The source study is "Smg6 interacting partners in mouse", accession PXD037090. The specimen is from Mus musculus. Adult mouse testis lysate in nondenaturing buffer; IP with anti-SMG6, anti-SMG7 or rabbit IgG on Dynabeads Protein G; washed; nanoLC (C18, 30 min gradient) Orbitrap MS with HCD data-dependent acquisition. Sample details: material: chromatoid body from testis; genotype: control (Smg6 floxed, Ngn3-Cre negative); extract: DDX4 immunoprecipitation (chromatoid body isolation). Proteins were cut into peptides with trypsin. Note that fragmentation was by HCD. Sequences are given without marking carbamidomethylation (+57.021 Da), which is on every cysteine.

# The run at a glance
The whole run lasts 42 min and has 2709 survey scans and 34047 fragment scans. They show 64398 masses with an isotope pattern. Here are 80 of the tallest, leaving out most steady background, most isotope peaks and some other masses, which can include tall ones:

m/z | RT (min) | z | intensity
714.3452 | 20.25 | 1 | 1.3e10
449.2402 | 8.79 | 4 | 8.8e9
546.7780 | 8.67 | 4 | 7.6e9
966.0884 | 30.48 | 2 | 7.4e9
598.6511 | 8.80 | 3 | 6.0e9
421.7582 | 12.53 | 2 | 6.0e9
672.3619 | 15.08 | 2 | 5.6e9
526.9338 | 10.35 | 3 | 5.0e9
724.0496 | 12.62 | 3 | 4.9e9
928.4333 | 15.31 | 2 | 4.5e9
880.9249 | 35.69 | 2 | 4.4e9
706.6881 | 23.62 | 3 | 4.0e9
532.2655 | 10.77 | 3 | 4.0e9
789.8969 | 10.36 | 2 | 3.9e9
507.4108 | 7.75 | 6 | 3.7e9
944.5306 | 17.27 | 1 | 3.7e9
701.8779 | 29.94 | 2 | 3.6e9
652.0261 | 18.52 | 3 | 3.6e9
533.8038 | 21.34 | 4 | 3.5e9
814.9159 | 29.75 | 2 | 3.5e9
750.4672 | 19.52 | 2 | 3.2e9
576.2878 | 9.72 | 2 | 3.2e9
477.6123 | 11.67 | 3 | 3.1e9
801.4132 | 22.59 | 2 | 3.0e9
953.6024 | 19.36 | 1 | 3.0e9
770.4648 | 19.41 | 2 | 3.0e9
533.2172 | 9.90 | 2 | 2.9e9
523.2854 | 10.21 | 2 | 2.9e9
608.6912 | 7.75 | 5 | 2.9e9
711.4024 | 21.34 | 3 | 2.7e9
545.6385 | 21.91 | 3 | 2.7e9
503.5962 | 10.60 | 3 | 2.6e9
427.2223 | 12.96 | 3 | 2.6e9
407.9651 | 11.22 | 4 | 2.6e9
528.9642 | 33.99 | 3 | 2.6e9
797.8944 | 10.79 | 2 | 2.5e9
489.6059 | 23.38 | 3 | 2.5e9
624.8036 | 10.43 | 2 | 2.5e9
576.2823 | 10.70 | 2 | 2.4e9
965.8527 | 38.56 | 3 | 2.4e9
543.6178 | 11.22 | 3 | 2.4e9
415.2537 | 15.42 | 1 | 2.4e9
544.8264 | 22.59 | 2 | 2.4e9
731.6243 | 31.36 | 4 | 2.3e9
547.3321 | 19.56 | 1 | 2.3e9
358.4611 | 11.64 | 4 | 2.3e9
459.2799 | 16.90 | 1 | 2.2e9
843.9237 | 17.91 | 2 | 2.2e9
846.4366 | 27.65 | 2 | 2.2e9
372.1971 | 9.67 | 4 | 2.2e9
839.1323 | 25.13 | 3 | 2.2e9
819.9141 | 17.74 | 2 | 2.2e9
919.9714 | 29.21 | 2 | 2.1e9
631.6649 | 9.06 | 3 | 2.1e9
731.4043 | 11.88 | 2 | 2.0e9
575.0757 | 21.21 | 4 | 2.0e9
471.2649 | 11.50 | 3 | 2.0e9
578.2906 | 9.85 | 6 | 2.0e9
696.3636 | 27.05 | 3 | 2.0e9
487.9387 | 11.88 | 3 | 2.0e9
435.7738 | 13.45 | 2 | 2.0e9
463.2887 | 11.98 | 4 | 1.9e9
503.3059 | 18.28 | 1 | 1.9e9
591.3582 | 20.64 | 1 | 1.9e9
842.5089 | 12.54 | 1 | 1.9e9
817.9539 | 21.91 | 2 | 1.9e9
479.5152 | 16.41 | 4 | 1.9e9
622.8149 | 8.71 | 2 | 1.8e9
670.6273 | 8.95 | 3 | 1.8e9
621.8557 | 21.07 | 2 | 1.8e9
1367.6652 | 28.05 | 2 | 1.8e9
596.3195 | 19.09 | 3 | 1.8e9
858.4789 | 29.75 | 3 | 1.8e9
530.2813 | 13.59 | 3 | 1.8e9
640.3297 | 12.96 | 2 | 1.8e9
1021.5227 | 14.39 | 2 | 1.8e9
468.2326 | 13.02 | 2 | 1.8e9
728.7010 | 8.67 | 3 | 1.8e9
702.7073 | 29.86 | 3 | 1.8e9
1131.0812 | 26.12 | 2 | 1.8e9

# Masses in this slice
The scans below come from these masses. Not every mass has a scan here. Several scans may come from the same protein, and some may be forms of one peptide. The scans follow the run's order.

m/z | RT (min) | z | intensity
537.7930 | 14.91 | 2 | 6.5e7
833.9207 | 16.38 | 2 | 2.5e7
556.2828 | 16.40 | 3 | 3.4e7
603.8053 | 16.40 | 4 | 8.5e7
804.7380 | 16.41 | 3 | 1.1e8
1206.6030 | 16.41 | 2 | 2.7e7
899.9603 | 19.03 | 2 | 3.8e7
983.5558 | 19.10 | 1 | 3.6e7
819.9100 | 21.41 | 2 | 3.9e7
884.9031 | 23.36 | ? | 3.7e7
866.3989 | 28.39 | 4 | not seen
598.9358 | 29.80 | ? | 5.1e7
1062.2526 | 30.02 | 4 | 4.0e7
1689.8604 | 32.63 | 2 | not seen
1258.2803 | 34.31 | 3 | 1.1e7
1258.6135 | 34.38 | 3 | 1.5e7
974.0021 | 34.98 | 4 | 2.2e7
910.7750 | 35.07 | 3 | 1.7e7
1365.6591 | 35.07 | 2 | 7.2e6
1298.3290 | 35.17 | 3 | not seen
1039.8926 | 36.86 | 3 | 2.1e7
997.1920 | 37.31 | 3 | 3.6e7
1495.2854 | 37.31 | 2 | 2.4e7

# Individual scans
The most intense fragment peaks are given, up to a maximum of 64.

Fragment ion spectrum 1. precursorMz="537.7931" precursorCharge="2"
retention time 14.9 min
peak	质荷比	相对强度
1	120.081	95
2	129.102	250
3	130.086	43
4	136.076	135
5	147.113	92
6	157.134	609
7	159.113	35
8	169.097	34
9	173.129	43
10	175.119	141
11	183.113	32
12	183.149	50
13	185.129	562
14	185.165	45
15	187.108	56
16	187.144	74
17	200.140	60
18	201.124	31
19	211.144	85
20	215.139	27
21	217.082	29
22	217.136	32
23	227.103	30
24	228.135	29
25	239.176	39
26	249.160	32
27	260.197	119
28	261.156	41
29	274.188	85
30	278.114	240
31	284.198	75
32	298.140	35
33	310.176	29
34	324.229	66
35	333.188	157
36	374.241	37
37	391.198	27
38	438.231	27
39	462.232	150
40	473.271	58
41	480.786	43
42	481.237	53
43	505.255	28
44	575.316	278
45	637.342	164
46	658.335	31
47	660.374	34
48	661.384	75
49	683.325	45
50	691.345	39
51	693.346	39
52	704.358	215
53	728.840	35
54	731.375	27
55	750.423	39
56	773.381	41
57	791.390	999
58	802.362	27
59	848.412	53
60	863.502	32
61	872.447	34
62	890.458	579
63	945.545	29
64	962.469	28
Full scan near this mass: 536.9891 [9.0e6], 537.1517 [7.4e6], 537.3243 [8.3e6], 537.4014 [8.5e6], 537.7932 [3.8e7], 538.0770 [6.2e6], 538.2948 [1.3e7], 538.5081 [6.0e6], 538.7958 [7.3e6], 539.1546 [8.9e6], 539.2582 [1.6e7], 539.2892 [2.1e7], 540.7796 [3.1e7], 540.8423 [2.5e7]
Best hit: ALVSEIEGTR (very high)
From: Coiled-coil domain-containing protein 39 (Ccdc39, Q9D5Y1)
Fragment ions: y1+ = 175.119 | y3+ = 333.188 | y4+ = 462.232 | y5+ = 575.316 | y6+ = 704.358 | y7+ = 791.390 | y8+ = 890.458 | b2+ = 185.129 | b3+ = 284.198 | y7-H2O+ = 773.381 | y8-H2O+ = 872.447 | a2+ = 157.134 | int. VS-CO = 159.113 | int. VS-H2O = 169.097 | int. VS = 187.108 | int. SE = 217.082

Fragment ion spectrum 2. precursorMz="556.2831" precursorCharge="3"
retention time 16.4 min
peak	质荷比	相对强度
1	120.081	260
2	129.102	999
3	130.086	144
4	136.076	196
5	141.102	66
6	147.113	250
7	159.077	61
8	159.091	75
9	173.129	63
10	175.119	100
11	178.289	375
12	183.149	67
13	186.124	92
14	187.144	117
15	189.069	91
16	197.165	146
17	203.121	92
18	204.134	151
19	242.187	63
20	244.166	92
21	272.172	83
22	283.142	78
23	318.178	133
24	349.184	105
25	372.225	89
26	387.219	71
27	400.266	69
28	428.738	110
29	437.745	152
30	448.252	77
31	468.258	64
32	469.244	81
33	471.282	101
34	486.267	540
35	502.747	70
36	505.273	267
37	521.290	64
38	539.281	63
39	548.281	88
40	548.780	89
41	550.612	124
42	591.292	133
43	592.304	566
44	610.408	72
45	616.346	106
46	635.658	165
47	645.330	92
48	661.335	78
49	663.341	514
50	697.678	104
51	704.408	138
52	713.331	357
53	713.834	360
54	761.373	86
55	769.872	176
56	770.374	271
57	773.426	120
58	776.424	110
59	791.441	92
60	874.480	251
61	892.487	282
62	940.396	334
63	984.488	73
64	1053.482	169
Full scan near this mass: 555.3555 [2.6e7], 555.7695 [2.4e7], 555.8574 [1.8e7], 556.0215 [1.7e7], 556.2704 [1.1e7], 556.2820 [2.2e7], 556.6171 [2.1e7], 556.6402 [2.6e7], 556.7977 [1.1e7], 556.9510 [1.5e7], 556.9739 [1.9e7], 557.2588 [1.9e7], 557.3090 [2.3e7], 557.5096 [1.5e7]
Best hit: KLWGDRYFDPANGK (high)
From: Elongation factor 2 (Eef2, P58252)
Fragment ions: y1+ = 147.113 | y2+ = 204.134 | y3+ = 318.178 | y5+ = 486.267 | y12++ = 713.331 | y13++ = 769.872 | b2+ = 242.187 | b9++ = 591.292 | y1-H2O+ = 129.102 | y1-NH3+ = 130.086 | y2-H2O+ = 186.124 | y5-NH3+ = 469.244 | b4-NH3+ = 468.258 | a3+ = 400.266 | p-NH3+++ = 550.612 | int. PAN = 283.142 | immonium F = 120.081 | immonium Y = 136.076 | immonium W = 159.091 | y12++ isotope = 713.834 | y13++ isotope = 770.374

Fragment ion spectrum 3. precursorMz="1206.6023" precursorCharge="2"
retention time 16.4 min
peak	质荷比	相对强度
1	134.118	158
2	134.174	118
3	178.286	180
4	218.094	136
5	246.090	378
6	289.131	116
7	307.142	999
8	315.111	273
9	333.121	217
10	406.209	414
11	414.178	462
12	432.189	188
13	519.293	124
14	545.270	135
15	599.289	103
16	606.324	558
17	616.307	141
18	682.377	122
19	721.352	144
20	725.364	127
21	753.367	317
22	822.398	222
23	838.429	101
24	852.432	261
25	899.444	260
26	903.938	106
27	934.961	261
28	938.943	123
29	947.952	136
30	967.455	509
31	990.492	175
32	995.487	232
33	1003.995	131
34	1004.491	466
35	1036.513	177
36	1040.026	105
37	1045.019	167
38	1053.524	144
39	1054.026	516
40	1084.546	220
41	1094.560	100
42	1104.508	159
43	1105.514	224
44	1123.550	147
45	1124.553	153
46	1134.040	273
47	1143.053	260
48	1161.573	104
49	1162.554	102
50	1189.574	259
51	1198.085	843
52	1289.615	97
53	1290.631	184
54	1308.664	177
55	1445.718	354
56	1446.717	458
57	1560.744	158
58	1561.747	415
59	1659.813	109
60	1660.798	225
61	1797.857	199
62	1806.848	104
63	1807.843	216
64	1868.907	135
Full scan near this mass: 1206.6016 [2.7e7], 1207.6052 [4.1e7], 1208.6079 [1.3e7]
Best hit: NMSVIAHVDHGKSTLTDSLVCK (very high)
From: Elongation factor 2 (Eef2, P58252)
Fragment ions: y2+ = 307.142 | y3+ = 406.209 | y4+ = 519.293 | y5+ = 606.324 | y6+ = 721.352 | y7+ = 822.398 | y9+ = 1036.513 | y10+ = 1123.550 | y12+ = 1308.664 | y13+ = 1445.718 | y14+ = 1560.744 | y15+ = 1659.813 | b2+ = 246.090 | b3+ = 333.121 | b4+ = 432.189 | b5+ = 545.270 | b6+ = 616.307 | b7+ = 753.367 | b8+ = 852.432 | b9+ = 967.455 | b10+ = 1104.508 | b12+ = 1289.615 | b17+ = 1806.848 | b17++ = 903.938 | b19++ = 1003.995 | b20++ = 1053.524 | y2-H2O+ = 289.131 | b3-H2O+ = 315.111 | b4-H2O+ = 414.178 | b6-NH3+ = 599.289 | b18-NH3++ = 938.943 | b19-NH3++ = 995.487 | b20-NH3++ = 1045.019 | b21-H2O++ = 1124.553 | a2+ = 218.094 | p-NH3++ = 1198.085 | y13+ isotope = 1446.717 | b17+ isotope = 1807.843

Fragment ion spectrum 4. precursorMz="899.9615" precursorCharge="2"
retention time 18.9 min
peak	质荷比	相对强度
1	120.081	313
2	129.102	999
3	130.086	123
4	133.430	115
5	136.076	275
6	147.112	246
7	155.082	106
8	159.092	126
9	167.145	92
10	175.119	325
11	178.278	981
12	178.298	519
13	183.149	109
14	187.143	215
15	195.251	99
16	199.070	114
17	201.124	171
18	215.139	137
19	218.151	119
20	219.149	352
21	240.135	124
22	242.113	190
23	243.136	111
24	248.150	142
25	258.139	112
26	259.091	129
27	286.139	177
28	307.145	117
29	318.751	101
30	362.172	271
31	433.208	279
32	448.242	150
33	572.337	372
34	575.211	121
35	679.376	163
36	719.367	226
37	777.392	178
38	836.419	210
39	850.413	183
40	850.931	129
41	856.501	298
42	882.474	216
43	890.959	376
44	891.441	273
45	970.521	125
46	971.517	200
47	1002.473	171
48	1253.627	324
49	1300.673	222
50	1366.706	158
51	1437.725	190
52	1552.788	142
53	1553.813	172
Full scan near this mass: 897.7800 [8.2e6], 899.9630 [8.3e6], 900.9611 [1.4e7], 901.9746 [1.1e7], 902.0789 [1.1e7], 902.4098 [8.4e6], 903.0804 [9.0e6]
Best hit: VFDAIMNFRKEETAK (very high)
From: Elongation factor 2 (Eef2, P58252)
Fragment ions: y1+ = 147.112 | y2+ = 218.151 | y4+ = 448.242 | y10+ = 1253.627 | y11+ = 1366.706 | y12+ = 1437.725 | y12++ = 719.367 | y13+ = 1552.788 | y14++ = 850.413 | b3+ = 362.172 | b4+ = 433.208 | y1-H2O+ = 129.102 | y1-NH3+ = 130.086 | y2-NH3+ = 201.124 | a2+ = 219.149 | p-H2O++ = 890.959 | p-NH3++ = 891.441 | immonium F = 120.081

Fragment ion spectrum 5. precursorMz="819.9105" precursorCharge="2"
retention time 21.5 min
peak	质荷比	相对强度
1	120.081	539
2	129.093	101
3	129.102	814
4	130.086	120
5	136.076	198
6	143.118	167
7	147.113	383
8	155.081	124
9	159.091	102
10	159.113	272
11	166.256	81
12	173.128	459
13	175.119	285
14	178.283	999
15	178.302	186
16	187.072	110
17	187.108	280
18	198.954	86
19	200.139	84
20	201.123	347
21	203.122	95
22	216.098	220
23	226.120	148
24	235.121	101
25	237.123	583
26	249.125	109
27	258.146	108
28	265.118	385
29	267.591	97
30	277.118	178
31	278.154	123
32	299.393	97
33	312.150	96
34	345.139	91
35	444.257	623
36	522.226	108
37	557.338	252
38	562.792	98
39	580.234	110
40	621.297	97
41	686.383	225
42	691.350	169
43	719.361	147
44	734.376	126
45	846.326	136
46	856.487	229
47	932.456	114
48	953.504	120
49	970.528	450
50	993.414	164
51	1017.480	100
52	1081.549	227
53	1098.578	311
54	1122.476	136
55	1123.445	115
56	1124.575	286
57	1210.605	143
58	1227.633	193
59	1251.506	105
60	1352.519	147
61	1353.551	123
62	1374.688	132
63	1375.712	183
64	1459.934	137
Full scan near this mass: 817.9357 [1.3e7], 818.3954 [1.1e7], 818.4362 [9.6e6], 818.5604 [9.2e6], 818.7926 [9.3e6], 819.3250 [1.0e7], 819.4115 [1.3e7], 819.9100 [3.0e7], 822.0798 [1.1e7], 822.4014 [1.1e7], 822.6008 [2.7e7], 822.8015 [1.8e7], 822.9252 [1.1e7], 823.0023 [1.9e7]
Best hit: TYFEQNGLELPTAR (very high)
From: Coiled-coil domain-containing protein 39 (Ccdc39, Q9D5Y1)
Fragment ions: y1+ = 175.119 | y4+ = 444.257 | y5+ = 557.338 | y6+ = 686.383 | y8+ = 856.487 | y9+ = 970.528 | y10+ = 1098.578 | y11+ = 1227.633 | y12+ = 1374.688 | b2+ = 265.118 | y9-NH3+ = 953.504 | y10-NH3+ = 1081.549 | y11-NH3+ = 1210.605 | a2+ = 237.123 | immonium F = 120.081 | immonium Y = 136.076

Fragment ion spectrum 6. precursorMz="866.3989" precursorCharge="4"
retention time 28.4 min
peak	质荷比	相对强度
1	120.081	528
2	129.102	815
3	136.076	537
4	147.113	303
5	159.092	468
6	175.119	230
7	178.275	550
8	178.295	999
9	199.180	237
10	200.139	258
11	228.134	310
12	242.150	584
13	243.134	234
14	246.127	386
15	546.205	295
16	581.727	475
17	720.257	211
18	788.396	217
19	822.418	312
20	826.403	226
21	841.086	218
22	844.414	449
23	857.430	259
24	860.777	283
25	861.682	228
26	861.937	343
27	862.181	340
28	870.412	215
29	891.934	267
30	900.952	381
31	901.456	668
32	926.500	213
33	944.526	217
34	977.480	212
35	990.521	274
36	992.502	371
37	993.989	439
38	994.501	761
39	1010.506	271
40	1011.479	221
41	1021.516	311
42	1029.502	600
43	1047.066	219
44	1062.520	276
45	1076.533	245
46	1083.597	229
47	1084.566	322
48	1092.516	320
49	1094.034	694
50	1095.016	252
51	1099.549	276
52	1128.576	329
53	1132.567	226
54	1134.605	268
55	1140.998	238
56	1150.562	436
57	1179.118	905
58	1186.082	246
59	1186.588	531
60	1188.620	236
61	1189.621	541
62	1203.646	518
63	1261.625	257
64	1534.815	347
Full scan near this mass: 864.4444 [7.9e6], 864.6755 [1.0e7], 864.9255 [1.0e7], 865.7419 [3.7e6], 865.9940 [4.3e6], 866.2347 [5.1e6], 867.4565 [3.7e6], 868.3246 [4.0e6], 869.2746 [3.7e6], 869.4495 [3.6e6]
Best hit: CQMNWDQQALEAWLEESAHKDSDSLTLQK as its M+1 isotope (high)
From: Coiled-coil domain-containing protein 39 (Ccdc39, Q9D5Y1)
Fragment ions: y1+ = 147.113 | y10+ = 1134.605 | y15++ = 844.414 | y16++ = 900.952 | y17++ = 993.989 | y18++ = 1029.502 | y19++ = 1094.034 | y20++ = 1150.562 | y21++ = 1186.082 | b5+ = 720.257 | y1-H2O+ = 129.102 | y16-H2O++ = 891.934 | immonium W = 159.092 | y16++ isotope = 901.456 | y21++ isotope = 1186.588

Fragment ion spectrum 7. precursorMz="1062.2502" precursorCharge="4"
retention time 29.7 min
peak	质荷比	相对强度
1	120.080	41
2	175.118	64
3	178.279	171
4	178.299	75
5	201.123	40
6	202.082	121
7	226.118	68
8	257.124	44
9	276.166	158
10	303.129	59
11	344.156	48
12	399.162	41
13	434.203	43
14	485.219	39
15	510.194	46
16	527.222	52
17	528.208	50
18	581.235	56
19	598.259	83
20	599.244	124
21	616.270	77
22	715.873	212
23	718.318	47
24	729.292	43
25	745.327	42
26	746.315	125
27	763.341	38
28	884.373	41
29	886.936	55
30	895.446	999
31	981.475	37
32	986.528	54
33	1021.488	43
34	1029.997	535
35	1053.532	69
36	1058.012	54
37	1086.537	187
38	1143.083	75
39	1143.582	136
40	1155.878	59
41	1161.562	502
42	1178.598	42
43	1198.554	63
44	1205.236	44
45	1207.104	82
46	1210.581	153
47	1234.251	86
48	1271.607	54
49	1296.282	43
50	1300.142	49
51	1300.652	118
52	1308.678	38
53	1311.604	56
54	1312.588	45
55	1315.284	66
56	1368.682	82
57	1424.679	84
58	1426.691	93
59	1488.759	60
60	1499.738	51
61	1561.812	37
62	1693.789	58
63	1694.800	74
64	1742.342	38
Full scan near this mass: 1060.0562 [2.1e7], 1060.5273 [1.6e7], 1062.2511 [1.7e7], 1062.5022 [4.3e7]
Best hit: SNTGGQAFPQCVFDHWQILPGDPFDNSSRPSQVVAETR as its M+1 isotope (moderate); alternatively SNTGGQAFPQ(deam)CVFDHWQILPGDPFDNSSRPSQVVAETR (very low)
Deamidation and a 13C precursor both add about 1 Da.
From: Elongation factor 2 (Eef2, P58252)
Fragment ions (top candidate): y1+ = 175.118 | y2+ = 276.166 | y9+ = 986.528 | y13++ = 715.873 | y16++ = 895.446 | y18++ = 981.475 | y19++ = 1029.997 | y20++ = 1086.537 | y21++ = 1143.083 | y22++ = 1207.104 | y23++ = 1300.142 | y24++ = 1368.682 | y26++ = 1499.738 | y30+++ = 1161.562 | y31+++ = 1210.581 | y32+++ = 1234.251 | b2+ = 202.082 | b3+ = 303.129 | b7+ = 616.270 | b8+ = 763.341 | y16-NH3++ = 886.936 | y19-NH3++ = 1021.488 | b5-H2O+ = 399.162 | b6-H2O+ = 527.222 | b6-NH3+ = 528.208 | b7-H2O+ = 598.259 | b7-NH3+ = 599.244 | b8-H2O+ = 745.327 | b8-NH3+ = 746.315 | int. PQ = 226.118 | int. GQA = 257.124 | int. TGGQ = 344.156 | int. PQCV = 485.219 | immonium F = 120.080 | y21++ isotope = 1143.582 | y23++ isotope = 1300.652

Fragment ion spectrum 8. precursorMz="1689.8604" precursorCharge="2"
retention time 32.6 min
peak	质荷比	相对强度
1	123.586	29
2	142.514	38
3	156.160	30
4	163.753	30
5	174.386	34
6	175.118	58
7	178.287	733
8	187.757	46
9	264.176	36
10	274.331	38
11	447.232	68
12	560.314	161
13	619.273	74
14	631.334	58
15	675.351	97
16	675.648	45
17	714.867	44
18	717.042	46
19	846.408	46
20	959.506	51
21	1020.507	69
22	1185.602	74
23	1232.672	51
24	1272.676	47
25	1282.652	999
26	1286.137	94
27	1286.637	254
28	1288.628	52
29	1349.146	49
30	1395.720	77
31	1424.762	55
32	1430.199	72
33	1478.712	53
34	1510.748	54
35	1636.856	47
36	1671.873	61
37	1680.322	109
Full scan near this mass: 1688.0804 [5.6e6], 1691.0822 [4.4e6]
Best hit: LMENLNTLDLQNNDLLQIPPELGNCVQLR as its M+1 isotope (very low); alternatively LMENLN(deam)TLDLQNNDLLQIPPELGNCVQLR (very low); alternatively LMEN(deam)LNTLDLQNNDLLQIPPELGNCVQLR (very low); alternatively LMENLNTLDLQNN(deam)DLLQIPPELGNCVQLR (very low)
Deamidation and a 13C precursor both add about 1 Da.
From: Leucine-rich repeat-containing protein 40 (Lrrc40, Q9CRC8), if the peptide is right
Fragment ions (top candidate): y1+ = 175.118 | y5+ = 675.351 | y8+ = 959.506 | y10+ = 1185.602 | y11+ = 1282.652

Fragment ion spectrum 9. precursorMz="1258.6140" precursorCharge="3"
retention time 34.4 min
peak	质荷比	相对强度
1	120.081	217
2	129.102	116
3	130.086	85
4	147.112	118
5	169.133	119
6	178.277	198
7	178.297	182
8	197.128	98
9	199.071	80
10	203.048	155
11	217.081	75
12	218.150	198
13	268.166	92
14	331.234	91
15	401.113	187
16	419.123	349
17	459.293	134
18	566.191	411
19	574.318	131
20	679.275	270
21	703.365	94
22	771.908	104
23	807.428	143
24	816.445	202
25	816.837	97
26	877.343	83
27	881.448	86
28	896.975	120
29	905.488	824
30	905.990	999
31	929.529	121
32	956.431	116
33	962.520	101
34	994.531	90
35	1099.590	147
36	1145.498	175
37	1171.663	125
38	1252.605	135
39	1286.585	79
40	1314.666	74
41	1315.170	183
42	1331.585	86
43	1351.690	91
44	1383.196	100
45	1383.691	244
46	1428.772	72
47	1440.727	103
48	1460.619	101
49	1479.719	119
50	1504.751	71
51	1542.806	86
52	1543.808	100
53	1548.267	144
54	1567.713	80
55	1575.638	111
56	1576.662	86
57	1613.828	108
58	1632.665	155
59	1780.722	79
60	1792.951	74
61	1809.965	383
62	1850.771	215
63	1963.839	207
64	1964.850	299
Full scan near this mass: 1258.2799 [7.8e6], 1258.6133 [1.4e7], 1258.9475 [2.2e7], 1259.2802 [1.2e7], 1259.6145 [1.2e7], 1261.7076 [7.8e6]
Best hit: no peptide assigned

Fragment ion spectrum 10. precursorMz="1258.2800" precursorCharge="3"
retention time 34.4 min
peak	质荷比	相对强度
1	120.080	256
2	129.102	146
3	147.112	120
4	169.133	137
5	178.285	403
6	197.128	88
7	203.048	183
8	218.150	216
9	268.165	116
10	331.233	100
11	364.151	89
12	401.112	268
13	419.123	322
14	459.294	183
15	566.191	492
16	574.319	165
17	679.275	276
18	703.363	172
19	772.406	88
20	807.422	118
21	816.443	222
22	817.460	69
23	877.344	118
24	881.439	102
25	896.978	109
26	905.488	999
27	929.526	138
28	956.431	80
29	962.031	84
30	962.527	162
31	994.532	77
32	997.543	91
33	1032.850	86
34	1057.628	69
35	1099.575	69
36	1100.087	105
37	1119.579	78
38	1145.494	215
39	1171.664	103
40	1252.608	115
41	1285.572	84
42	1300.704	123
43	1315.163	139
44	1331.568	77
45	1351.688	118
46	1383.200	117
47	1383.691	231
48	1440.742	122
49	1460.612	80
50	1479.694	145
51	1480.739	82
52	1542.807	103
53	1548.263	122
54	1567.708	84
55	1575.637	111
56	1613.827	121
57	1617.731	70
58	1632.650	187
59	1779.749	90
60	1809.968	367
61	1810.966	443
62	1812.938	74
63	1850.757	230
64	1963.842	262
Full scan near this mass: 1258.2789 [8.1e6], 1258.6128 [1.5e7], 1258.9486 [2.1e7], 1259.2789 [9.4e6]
Best hit: (ac)-CSEFLSELHWEDGFAIPVANQENKILEDQLAK (very high)
From: Coiled-coil domain-containing protein 39 (Ccdc39, Q9D5Y1)
Fragment ions: y1+ = 147.112 | y2+ = 218.150 | y3+ = 331.233 | y4+ = 459.294 | y5+ = 574.319 | y6+ = 703.363 | y7+ = 816.443 | y8+ = 929.526 | y9+ = 1057.628 | y10+ = 1171.664 | y11+ = 1300.704 | y13+ = 1542.807 | y14+ = 1613.827 | y14++ = 807.422 | y16+ = 1809.968 | y16++ = 905.488 | y17++ = 962.031 | y18++ = 997.543 | y20++ = 1099.575 | y24++ = 1383.200 | b1+ = 203.048 | b3+ = 419.123 | b4+ = 566.191 | b5+ = 679.275 | b9+ = 1145.494 | b10+ = 1331.568 | b11+ = 1460.612 | b12+ = 1575.637 | b13+ = 1632.650 | b14+ = 1779.749 | b15+ = 1850.757 | b16+ = 1963.842 | y1-H2O+ = 129.102 | y16-NH3++ = 896.978 | b3-H2O+ = 401.112 | b7-H2O+ = 877.344 | p-NH3+++ = 1252.608 | int. PV-CO = 169.133 | int. PV = 197.128 | int. PVA = 268.165 | int. SEF = 364.151 | immonium F = 120.080 | y17++ isotope = 962.527 | y24++ isotope = 1383.691 | y16+ isotope = 1810.966

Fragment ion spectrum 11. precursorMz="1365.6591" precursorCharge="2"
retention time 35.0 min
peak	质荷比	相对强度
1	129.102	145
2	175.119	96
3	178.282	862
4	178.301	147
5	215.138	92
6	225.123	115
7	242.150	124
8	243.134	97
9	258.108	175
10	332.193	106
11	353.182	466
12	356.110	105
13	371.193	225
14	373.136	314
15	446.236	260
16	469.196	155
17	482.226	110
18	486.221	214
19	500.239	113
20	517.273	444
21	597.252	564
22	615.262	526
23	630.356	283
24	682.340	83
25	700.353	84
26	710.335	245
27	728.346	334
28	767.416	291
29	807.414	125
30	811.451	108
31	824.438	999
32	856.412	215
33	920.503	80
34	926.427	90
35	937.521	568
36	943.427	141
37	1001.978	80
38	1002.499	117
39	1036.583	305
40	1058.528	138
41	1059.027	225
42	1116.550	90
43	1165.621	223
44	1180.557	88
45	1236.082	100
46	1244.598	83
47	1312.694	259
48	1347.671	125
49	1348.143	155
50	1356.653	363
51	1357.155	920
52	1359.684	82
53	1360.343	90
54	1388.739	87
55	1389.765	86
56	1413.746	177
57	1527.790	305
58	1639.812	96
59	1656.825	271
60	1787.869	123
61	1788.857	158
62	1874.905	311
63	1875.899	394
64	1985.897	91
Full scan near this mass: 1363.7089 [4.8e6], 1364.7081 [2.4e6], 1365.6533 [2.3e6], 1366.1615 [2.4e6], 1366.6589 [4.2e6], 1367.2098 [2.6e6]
Best hit: ELQEDIQSMENTFEVIGHLANNAK (very high)
From: Coiled-coil domain-containing protein 39 (Ccdc39, Q9D5Y1)
Fragment ions: y3+ = 332.193 | y4+ = 446.236 | y5+ = 517.273 | y6+ = 630.356 | y7+ = 767.416 | y8+ = 824.438 | y9+ = 937.521 | y10+ = 1036.583 | y12+ = 1312.694 | y13+ = 1413.746 | y14+ = 1527.790 | y15+ = 1656.825 | y16+ = 1787.869 | y17+ = 1874.905 | y18++ = 1001.978 | y19++ = 1058.528 | y21++ = 1180.557 | y22++ = 1244.598 | b2+ = 243.134 | b3+ = 371.193 | b4+ = 500.239 | b5+ = 615.262 | b6+ = 728.346 | b7+ = 856.412 | y1-H2O+ = 129.102 | y8-NH3+ = 807.414 | y9-NH3+ = 920.503 | y15-NH3+ = 1639.812 | y22-NH3++ = 1236.082 | b2-H2O+ = 225.123 | b3-H2O+ = 353.182 | b4-H2O+ = 482.226 | b5-H2O+ = 597.252 | b6-H2O+ = 710.335 | a2+ = 215.138 | a6+ = 700.353 | p-H2O++ = 1356.653 | int. LQ = 242.150 | int. QE = 258.108 | int. QED = 373.136 | int. LQED = 486.221 | y19++ isotope = 1059.027 | p-H2O++ isotope = 1357.155 | y16+ isotope = 1788.857 | y17+ isotope = 1875.899

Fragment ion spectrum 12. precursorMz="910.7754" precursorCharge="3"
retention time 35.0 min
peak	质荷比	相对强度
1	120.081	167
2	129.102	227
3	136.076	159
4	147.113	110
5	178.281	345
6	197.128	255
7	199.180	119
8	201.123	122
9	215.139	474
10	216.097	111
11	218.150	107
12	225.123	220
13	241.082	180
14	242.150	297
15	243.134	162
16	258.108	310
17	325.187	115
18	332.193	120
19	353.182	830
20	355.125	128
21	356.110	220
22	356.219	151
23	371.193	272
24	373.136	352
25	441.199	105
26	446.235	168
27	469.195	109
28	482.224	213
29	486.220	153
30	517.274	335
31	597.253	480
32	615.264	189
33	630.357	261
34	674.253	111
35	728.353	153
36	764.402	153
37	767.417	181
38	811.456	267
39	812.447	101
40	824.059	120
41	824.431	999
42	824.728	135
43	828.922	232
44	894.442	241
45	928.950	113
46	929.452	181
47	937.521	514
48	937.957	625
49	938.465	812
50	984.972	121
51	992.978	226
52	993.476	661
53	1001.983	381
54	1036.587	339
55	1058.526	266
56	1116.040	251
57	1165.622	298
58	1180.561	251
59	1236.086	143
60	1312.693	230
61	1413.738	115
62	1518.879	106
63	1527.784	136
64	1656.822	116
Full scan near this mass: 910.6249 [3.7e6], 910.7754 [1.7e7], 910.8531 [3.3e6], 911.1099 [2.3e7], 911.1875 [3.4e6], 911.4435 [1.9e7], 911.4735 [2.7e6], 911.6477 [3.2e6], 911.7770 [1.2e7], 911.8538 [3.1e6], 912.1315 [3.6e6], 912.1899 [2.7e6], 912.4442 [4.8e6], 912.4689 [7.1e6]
Same neutral mass as scan 11, in a different charge state and at about the same time. Shared peaks include that scan's y10+, y12+, y13+, y14+, y15+, y18++, y19++ and y21++.
Best hit: ELQEDIQSMENTFEVIGHLANNAK (very high)
From: Coiled-coil domain-containing protein 39 (Ccdc39, Q9D5Y1)
Fragment ions: y1+ = 147.113 | y2+ = 218.150 | y3+ = 332.193 | y4+ = 446.235 | y5+ = 517.274 | y6+ = 630.357 | y7+ = 767.417 | y8+ = 824.431 | y9+ = 937.521 | y10+ = 1036.587 | y11+ = 1165.622 | y12+ = 1312.693 | y13+ = 1413.738 | y14+ = 1527.784 | y14++ = 764.402 | y15+ = 1656.822 | y15++ = 828.922 | y16++ = 894.442 | y17++ = 937.957 | y18++ = 1001.983 | y19++ = 1058.526 | y20++ = 1116.040 | y21++ = 1180.561 | b2+ = 243.134 | b3+ = 371.193 | b5+ = 615.264 | b6+ = 728.353 | y1-H2O+ = 129.102 | y2-NH3+ = 201.123 | y17-H2O++ = 928.950 | y17-NH3++ = 929.452 | y18-H2O++ = 992.978 | y18-NH3++ = 993.476 | y22-NH3++ = 1236.086 | b2-H2O+ = 225.123 | b3-H2O+ = 353.182 | b4-H2O+ = 482.224 | b5-H2O+ = 597.253 | a2+ = 215.139 | int. QS = 216.097 | int. LQ = 242.150 | int. QE = 258.108 | int. QED-H2O = 355.125 | int. QED = 373.136 | int. LQED = 486.220 | immonium F = 120.081 | y17++ isotope = 938.465

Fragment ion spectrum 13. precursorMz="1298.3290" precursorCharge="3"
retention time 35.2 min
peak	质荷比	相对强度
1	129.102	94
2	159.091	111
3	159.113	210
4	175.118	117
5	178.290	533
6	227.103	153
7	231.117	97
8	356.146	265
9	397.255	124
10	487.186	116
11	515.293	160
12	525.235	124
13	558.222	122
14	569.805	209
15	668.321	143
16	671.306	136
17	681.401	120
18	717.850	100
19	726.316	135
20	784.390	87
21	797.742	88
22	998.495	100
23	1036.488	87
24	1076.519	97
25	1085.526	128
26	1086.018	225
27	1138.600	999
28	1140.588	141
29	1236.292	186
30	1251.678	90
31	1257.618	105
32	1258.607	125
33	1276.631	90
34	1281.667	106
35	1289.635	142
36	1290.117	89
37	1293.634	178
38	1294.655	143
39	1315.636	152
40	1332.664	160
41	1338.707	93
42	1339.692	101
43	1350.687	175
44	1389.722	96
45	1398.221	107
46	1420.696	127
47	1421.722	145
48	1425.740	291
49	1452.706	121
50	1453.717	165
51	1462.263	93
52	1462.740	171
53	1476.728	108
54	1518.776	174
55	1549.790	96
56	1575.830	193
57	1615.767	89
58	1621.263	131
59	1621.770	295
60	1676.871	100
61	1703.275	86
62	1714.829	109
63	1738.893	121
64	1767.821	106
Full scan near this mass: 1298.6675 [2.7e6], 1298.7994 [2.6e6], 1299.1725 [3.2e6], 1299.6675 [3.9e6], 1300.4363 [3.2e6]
Best hit: SVPEEMALLQSLERLDLSNNDISSLPCSLGNLHLK (high)
From: Leucine-rich repeat-containing protein 40 (Lrrc40, Q9CRC8)
Fragment ions: y3+ = 397.255 | y6+ = 681.401 | y10+ = 1138.600 | y10++ = 569.805 | y11+ = 1251.678 | y12+ = 1338.707 | y13+ = 1425.740 | y25++ = 1398.221 | y26++ = 1462.263 | y27++ = 1518.776 | y33+++ = 1236.292 | y1-H2O+ = 129.102 | y23-NH3++ = 1289.635 | y25-NH3++ = 1389.722 | y26-NH3++ = 1453.717 | b7-H2O+ = 726.316 | a2+ = 159.113 | int. PEE = 356.146 | int. PEEM = 487.186 | int. PEEMA = 558.222 | int. PEEMAL = 671.306

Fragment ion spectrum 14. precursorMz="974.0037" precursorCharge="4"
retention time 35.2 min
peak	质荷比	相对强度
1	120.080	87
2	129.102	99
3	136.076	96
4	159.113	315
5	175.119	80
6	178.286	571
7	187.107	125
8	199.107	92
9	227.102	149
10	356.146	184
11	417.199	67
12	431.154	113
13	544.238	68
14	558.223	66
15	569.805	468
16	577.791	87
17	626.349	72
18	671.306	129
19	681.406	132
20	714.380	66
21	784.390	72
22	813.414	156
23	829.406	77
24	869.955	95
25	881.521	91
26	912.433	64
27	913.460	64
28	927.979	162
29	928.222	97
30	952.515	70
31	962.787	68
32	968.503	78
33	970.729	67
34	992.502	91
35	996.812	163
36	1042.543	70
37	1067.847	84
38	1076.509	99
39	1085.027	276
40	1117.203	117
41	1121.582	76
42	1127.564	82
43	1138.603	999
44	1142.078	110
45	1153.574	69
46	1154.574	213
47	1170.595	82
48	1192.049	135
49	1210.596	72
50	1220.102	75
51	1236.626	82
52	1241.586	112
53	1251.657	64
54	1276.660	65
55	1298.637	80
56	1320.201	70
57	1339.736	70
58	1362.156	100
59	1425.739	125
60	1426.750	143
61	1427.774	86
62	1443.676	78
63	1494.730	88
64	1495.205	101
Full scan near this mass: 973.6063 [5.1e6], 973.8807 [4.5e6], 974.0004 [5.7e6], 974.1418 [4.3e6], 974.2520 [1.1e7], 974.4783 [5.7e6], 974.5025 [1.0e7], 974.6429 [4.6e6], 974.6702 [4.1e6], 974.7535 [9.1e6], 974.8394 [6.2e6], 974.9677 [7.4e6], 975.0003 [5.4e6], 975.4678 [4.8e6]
Same neutral mass as scan 13, at another charge and at about the same time. Shared peaks include scan 13's y6+, y10+, y10++ and y13+.
Best hit: SVPEEMALLQSLERLDLSNNDISSLPCSLGNLHLK (low)
From: Leucine-rich repeat-containing protein 40 (Lrrc40, Q9CRC8), if the peptide is right
Fragment ions: y6+ = 681.406 | y8+ = 881.521 | y10+ = 1138.603 | y10++ = 569.805 | y11++ = 626.349 | y13+ = 1425.739 | b2+ = 187.107 | y1-H2O+ = 129.102 | y10-NH3+ = 1121.582 | a2+ = 159.113 | int. PEE = 356.146 | int. SNND = 431.154 | int. PEEMA = 558.223 | int. PEEMAL = 671.306 | y13+ isotope = 1426.750

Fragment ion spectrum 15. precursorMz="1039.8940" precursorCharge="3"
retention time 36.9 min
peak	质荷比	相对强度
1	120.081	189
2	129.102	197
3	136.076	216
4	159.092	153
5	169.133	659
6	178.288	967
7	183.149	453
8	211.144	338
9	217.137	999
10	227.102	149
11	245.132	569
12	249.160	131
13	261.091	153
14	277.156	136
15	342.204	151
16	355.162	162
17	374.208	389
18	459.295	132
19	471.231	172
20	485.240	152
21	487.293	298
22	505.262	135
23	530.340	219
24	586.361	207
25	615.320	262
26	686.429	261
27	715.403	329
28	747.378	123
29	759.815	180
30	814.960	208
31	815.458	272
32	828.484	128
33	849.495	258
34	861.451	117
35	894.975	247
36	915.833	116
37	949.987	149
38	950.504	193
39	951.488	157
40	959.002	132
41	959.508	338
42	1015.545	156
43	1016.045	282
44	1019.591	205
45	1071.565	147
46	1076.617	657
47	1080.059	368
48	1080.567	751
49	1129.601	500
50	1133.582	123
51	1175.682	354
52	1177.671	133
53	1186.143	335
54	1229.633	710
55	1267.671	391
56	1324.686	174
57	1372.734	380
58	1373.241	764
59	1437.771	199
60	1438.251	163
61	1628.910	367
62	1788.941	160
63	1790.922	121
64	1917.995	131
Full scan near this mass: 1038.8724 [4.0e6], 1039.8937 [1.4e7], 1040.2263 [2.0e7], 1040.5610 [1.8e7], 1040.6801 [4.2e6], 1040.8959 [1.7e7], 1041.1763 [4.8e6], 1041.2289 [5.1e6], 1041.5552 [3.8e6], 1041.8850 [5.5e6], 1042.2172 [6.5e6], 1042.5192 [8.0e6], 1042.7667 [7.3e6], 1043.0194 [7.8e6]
Best hit: LMEPIYLVEIQCPEQVVGGIYGVLNRK (high)
From: Elongation factor 2 (Eef2, P58252)
Fragment ions: y4+ = 530.340 | y6+ = 686.429 | y7+ = 849.495 | y9+ = 1019.591 | y10+ = 1076.617 | y11+ = 1175.682 | y15+ = 1628.910 | y15++ = 814.960 | y16+ = 1788.941 | y16++ = 894.975 | y17++ = 959.002 | y18++ = 1015.545 | y19++ = 1080.059 | y20++ = 1129.601 | y21++ = 1186.143 | y22++ = 1267.671 | y24++ = 1372.734 | b2+ = 245.132 | b4+ = 471.231 | b6+ = 747.378 | y1-H2O+ = 129.102 | a2+ = 217.137 | int. PI-CO = 183.149 | int. PI = 211.144 | int. EP = 227.102 | int. IY-CO = 249.160 | int. ME = 261.091 | int. IY = 277.156 | int. LVE = 342.204 | int. PEQ = 355.162 | int. PIY = 374.208 | int. PIYL = 487.293 | int. YLVE = 505.262 | int. PIYLV = 586.361 | int. PIYLVE = 715.403 | immonium Y = 136.076 | y15++ isotope = 815.458 | y18++ isotope = 1016.045 | y19++ isotope = 1080.567 | y24++ isotope = 1373.241

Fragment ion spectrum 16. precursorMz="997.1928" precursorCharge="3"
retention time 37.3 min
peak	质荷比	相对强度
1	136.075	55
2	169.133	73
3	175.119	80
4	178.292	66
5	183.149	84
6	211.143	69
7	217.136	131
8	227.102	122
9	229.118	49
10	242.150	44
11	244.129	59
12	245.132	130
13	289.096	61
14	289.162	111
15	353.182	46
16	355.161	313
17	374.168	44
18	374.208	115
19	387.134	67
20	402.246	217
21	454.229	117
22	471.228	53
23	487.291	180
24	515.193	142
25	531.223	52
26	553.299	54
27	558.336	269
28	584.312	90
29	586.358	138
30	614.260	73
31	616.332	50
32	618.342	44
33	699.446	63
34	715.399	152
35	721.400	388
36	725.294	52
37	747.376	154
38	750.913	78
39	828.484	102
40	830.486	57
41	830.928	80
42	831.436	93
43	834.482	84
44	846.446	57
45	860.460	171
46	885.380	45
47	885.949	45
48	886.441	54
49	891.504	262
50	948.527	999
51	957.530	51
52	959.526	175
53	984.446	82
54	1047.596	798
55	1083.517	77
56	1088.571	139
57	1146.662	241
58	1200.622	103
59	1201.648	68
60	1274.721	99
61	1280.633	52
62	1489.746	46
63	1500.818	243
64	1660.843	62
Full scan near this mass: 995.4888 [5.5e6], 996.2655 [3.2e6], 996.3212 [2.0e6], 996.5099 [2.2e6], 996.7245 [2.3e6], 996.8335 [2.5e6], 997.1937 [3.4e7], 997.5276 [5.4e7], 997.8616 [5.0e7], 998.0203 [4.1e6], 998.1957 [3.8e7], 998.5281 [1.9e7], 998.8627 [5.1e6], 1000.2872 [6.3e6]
Against scan 15, the neutral mass is about 128.10 Da lighter. Recurring here: scan 15's b2+, b4+ and b6+. Moved by the same mass: scan 15's y4+ to 402.246 (y3+ here), y6+ to 558.336 (y5+ here), y7+ to 721.400 (y6+ here), y9+ to 891.504 (y8+ here), y10+ to 948.527 (y9+ here).
Best hit: LMEPIYLVEIQCPEQVVGGIYGVLNR (very high)
From: Elongation factor 2 (Eef2, P58252)
Fragment ions: y1+ = 175.119 | y2+ = 289.162 | y3+ = 402.246 | y5+ = 558.336 | y6+ = 721.400 | y7+ = 834.482 | y8+ = 891.504 | y9+ = 948.527 | y10+ = 1047.596 | y11+ = 1146.662 | y12+ = 1274.721 | y14+ = 1500.818 | y14++ = 750.913 | y15+ = 1660.843 | y15++ = 830.928 | b2+ = 245.132 | b4+ = 471.228 | b5+ = 584.312 | b6+ = 747.376 | b7+ = 860.460 | b8+ = 959.526 | b9+ = 1088.571 | b10+ = 1201.648 | b12+ = 1489.746 | y16-H2O++ = 885.949 | y16-NH3++ = 886.441 | a2+ = 217.136 | int. PI-CO = 183.149 | int. PI = 211.143 | int. EP = 227.102 | int. VE = 229.118 | int. IQ = 242.150 | int. QC = 289.096 | int. PEQ = 355.161 | int. PIY = 374.208 | int. CPE = 387.134 | int. PEQV = 454.229 | int. PIYL = 487.291 | int. QCPE = 515.193 | int. EIQC = 531.223 | int. PEQVV = 553.299 | int. PIYLV = 586.358 | int. PIYLVE = 715.399 | immonium Y = 136.075 | y15++ isotope = 831.436

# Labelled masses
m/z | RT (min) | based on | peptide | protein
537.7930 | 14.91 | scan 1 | ALVSEIEGTR | Ccdc39
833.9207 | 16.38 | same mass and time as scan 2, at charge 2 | KLWGDRYFDPANGK | Eef2
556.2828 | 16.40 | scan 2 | KLWGDRYFDPANGK | Eef2
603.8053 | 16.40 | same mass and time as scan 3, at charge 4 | NMSVIAHVDHGKSTLTDSLVCK | Eef2
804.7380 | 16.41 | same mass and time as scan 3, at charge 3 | NMSVIAHVDHGKSTLTDSLVCK | Eef2
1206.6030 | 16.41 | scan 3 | NMSVIAHVDHGKSTLTDSLVCK | Eef2
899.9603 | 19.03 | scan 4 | VFDAIMNFRKEETAK | Eef2
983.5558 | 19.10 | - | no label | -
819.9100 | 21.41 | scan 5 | TYFEQNGLELPTAR | Ccdc39
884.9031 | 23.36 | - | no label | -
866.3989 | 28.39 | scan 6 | CQMNWDQQALEAWLEESAHKDSDSLTLQK as its M+1 isotope | Ccdc39
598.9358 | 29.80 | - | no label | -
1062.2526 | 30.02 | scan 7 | SNTGGQAFPQCVFDHWQILPGDPFDNSSRPSQVVAETR as its M+1 isotope (uncertain) | Eef2
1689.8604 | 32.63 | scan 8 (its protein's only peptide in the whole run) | LMENLNTLDLQNNDLLQIPPELGNCVQLR as its M+1 isotope (only a guess) | Lrrc40, if the peptide is right (rests on one peptide)
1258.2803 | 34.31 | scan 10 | (ac)-CSEFLSELHWEDGFAIPVANQENKILEDQLAK | Ccdc39
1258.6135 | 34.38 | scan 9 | no label | -
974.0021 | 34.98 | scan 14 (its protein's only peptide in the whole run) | SVPEEMALLQSLERLDLSNNDISSLPCSLGNLHLK (uncertain) | Lrrc40, if the peptide is right (rests on one peptide)
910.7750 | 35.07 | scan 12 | ELQEDIQSMENTFEVIGHLANNAK | Ccdc39
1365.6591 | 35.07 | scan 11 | ELQEDIQSMENTFEVIGHLANNAK | Ccdc39
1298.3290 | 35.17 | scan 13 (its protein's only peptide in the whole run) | SVPEEMALLQSLERLDLSNNDISSLPCSLGNLHLK | Lrrc40 (rests on one peptide)
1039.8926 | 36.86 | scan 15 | LMEPIYLVEIQCPEQVVGGIYGVLNRK | Eef2
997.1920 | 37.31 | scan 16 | LMEPIYLVEIQCPEQVVGGIYGVLNR | Eef2
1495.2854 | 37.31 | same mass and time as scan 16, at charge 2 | LMEPIYLVEIQCPEQVVGGIYGVLNR | Eef2

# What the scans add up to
- Scans 1, 5, 6, 10, 11 and 12: 5 peptides of Coiled-coil domain-containing protein 39 (Ccdc39, Q9D5Y1). These scans cover residues 2-33, 134-162, 418-427, 749-772 and 857-870 of its 937 residues.
- Scans 2, 3, 4, 7, 15 and 16: 6 peptides of Elongation factor 2 (Eef2, P58252). These scans cover residues 21-42, 259-272, 300-314, 740-766 and 802-839 of its 858 residues.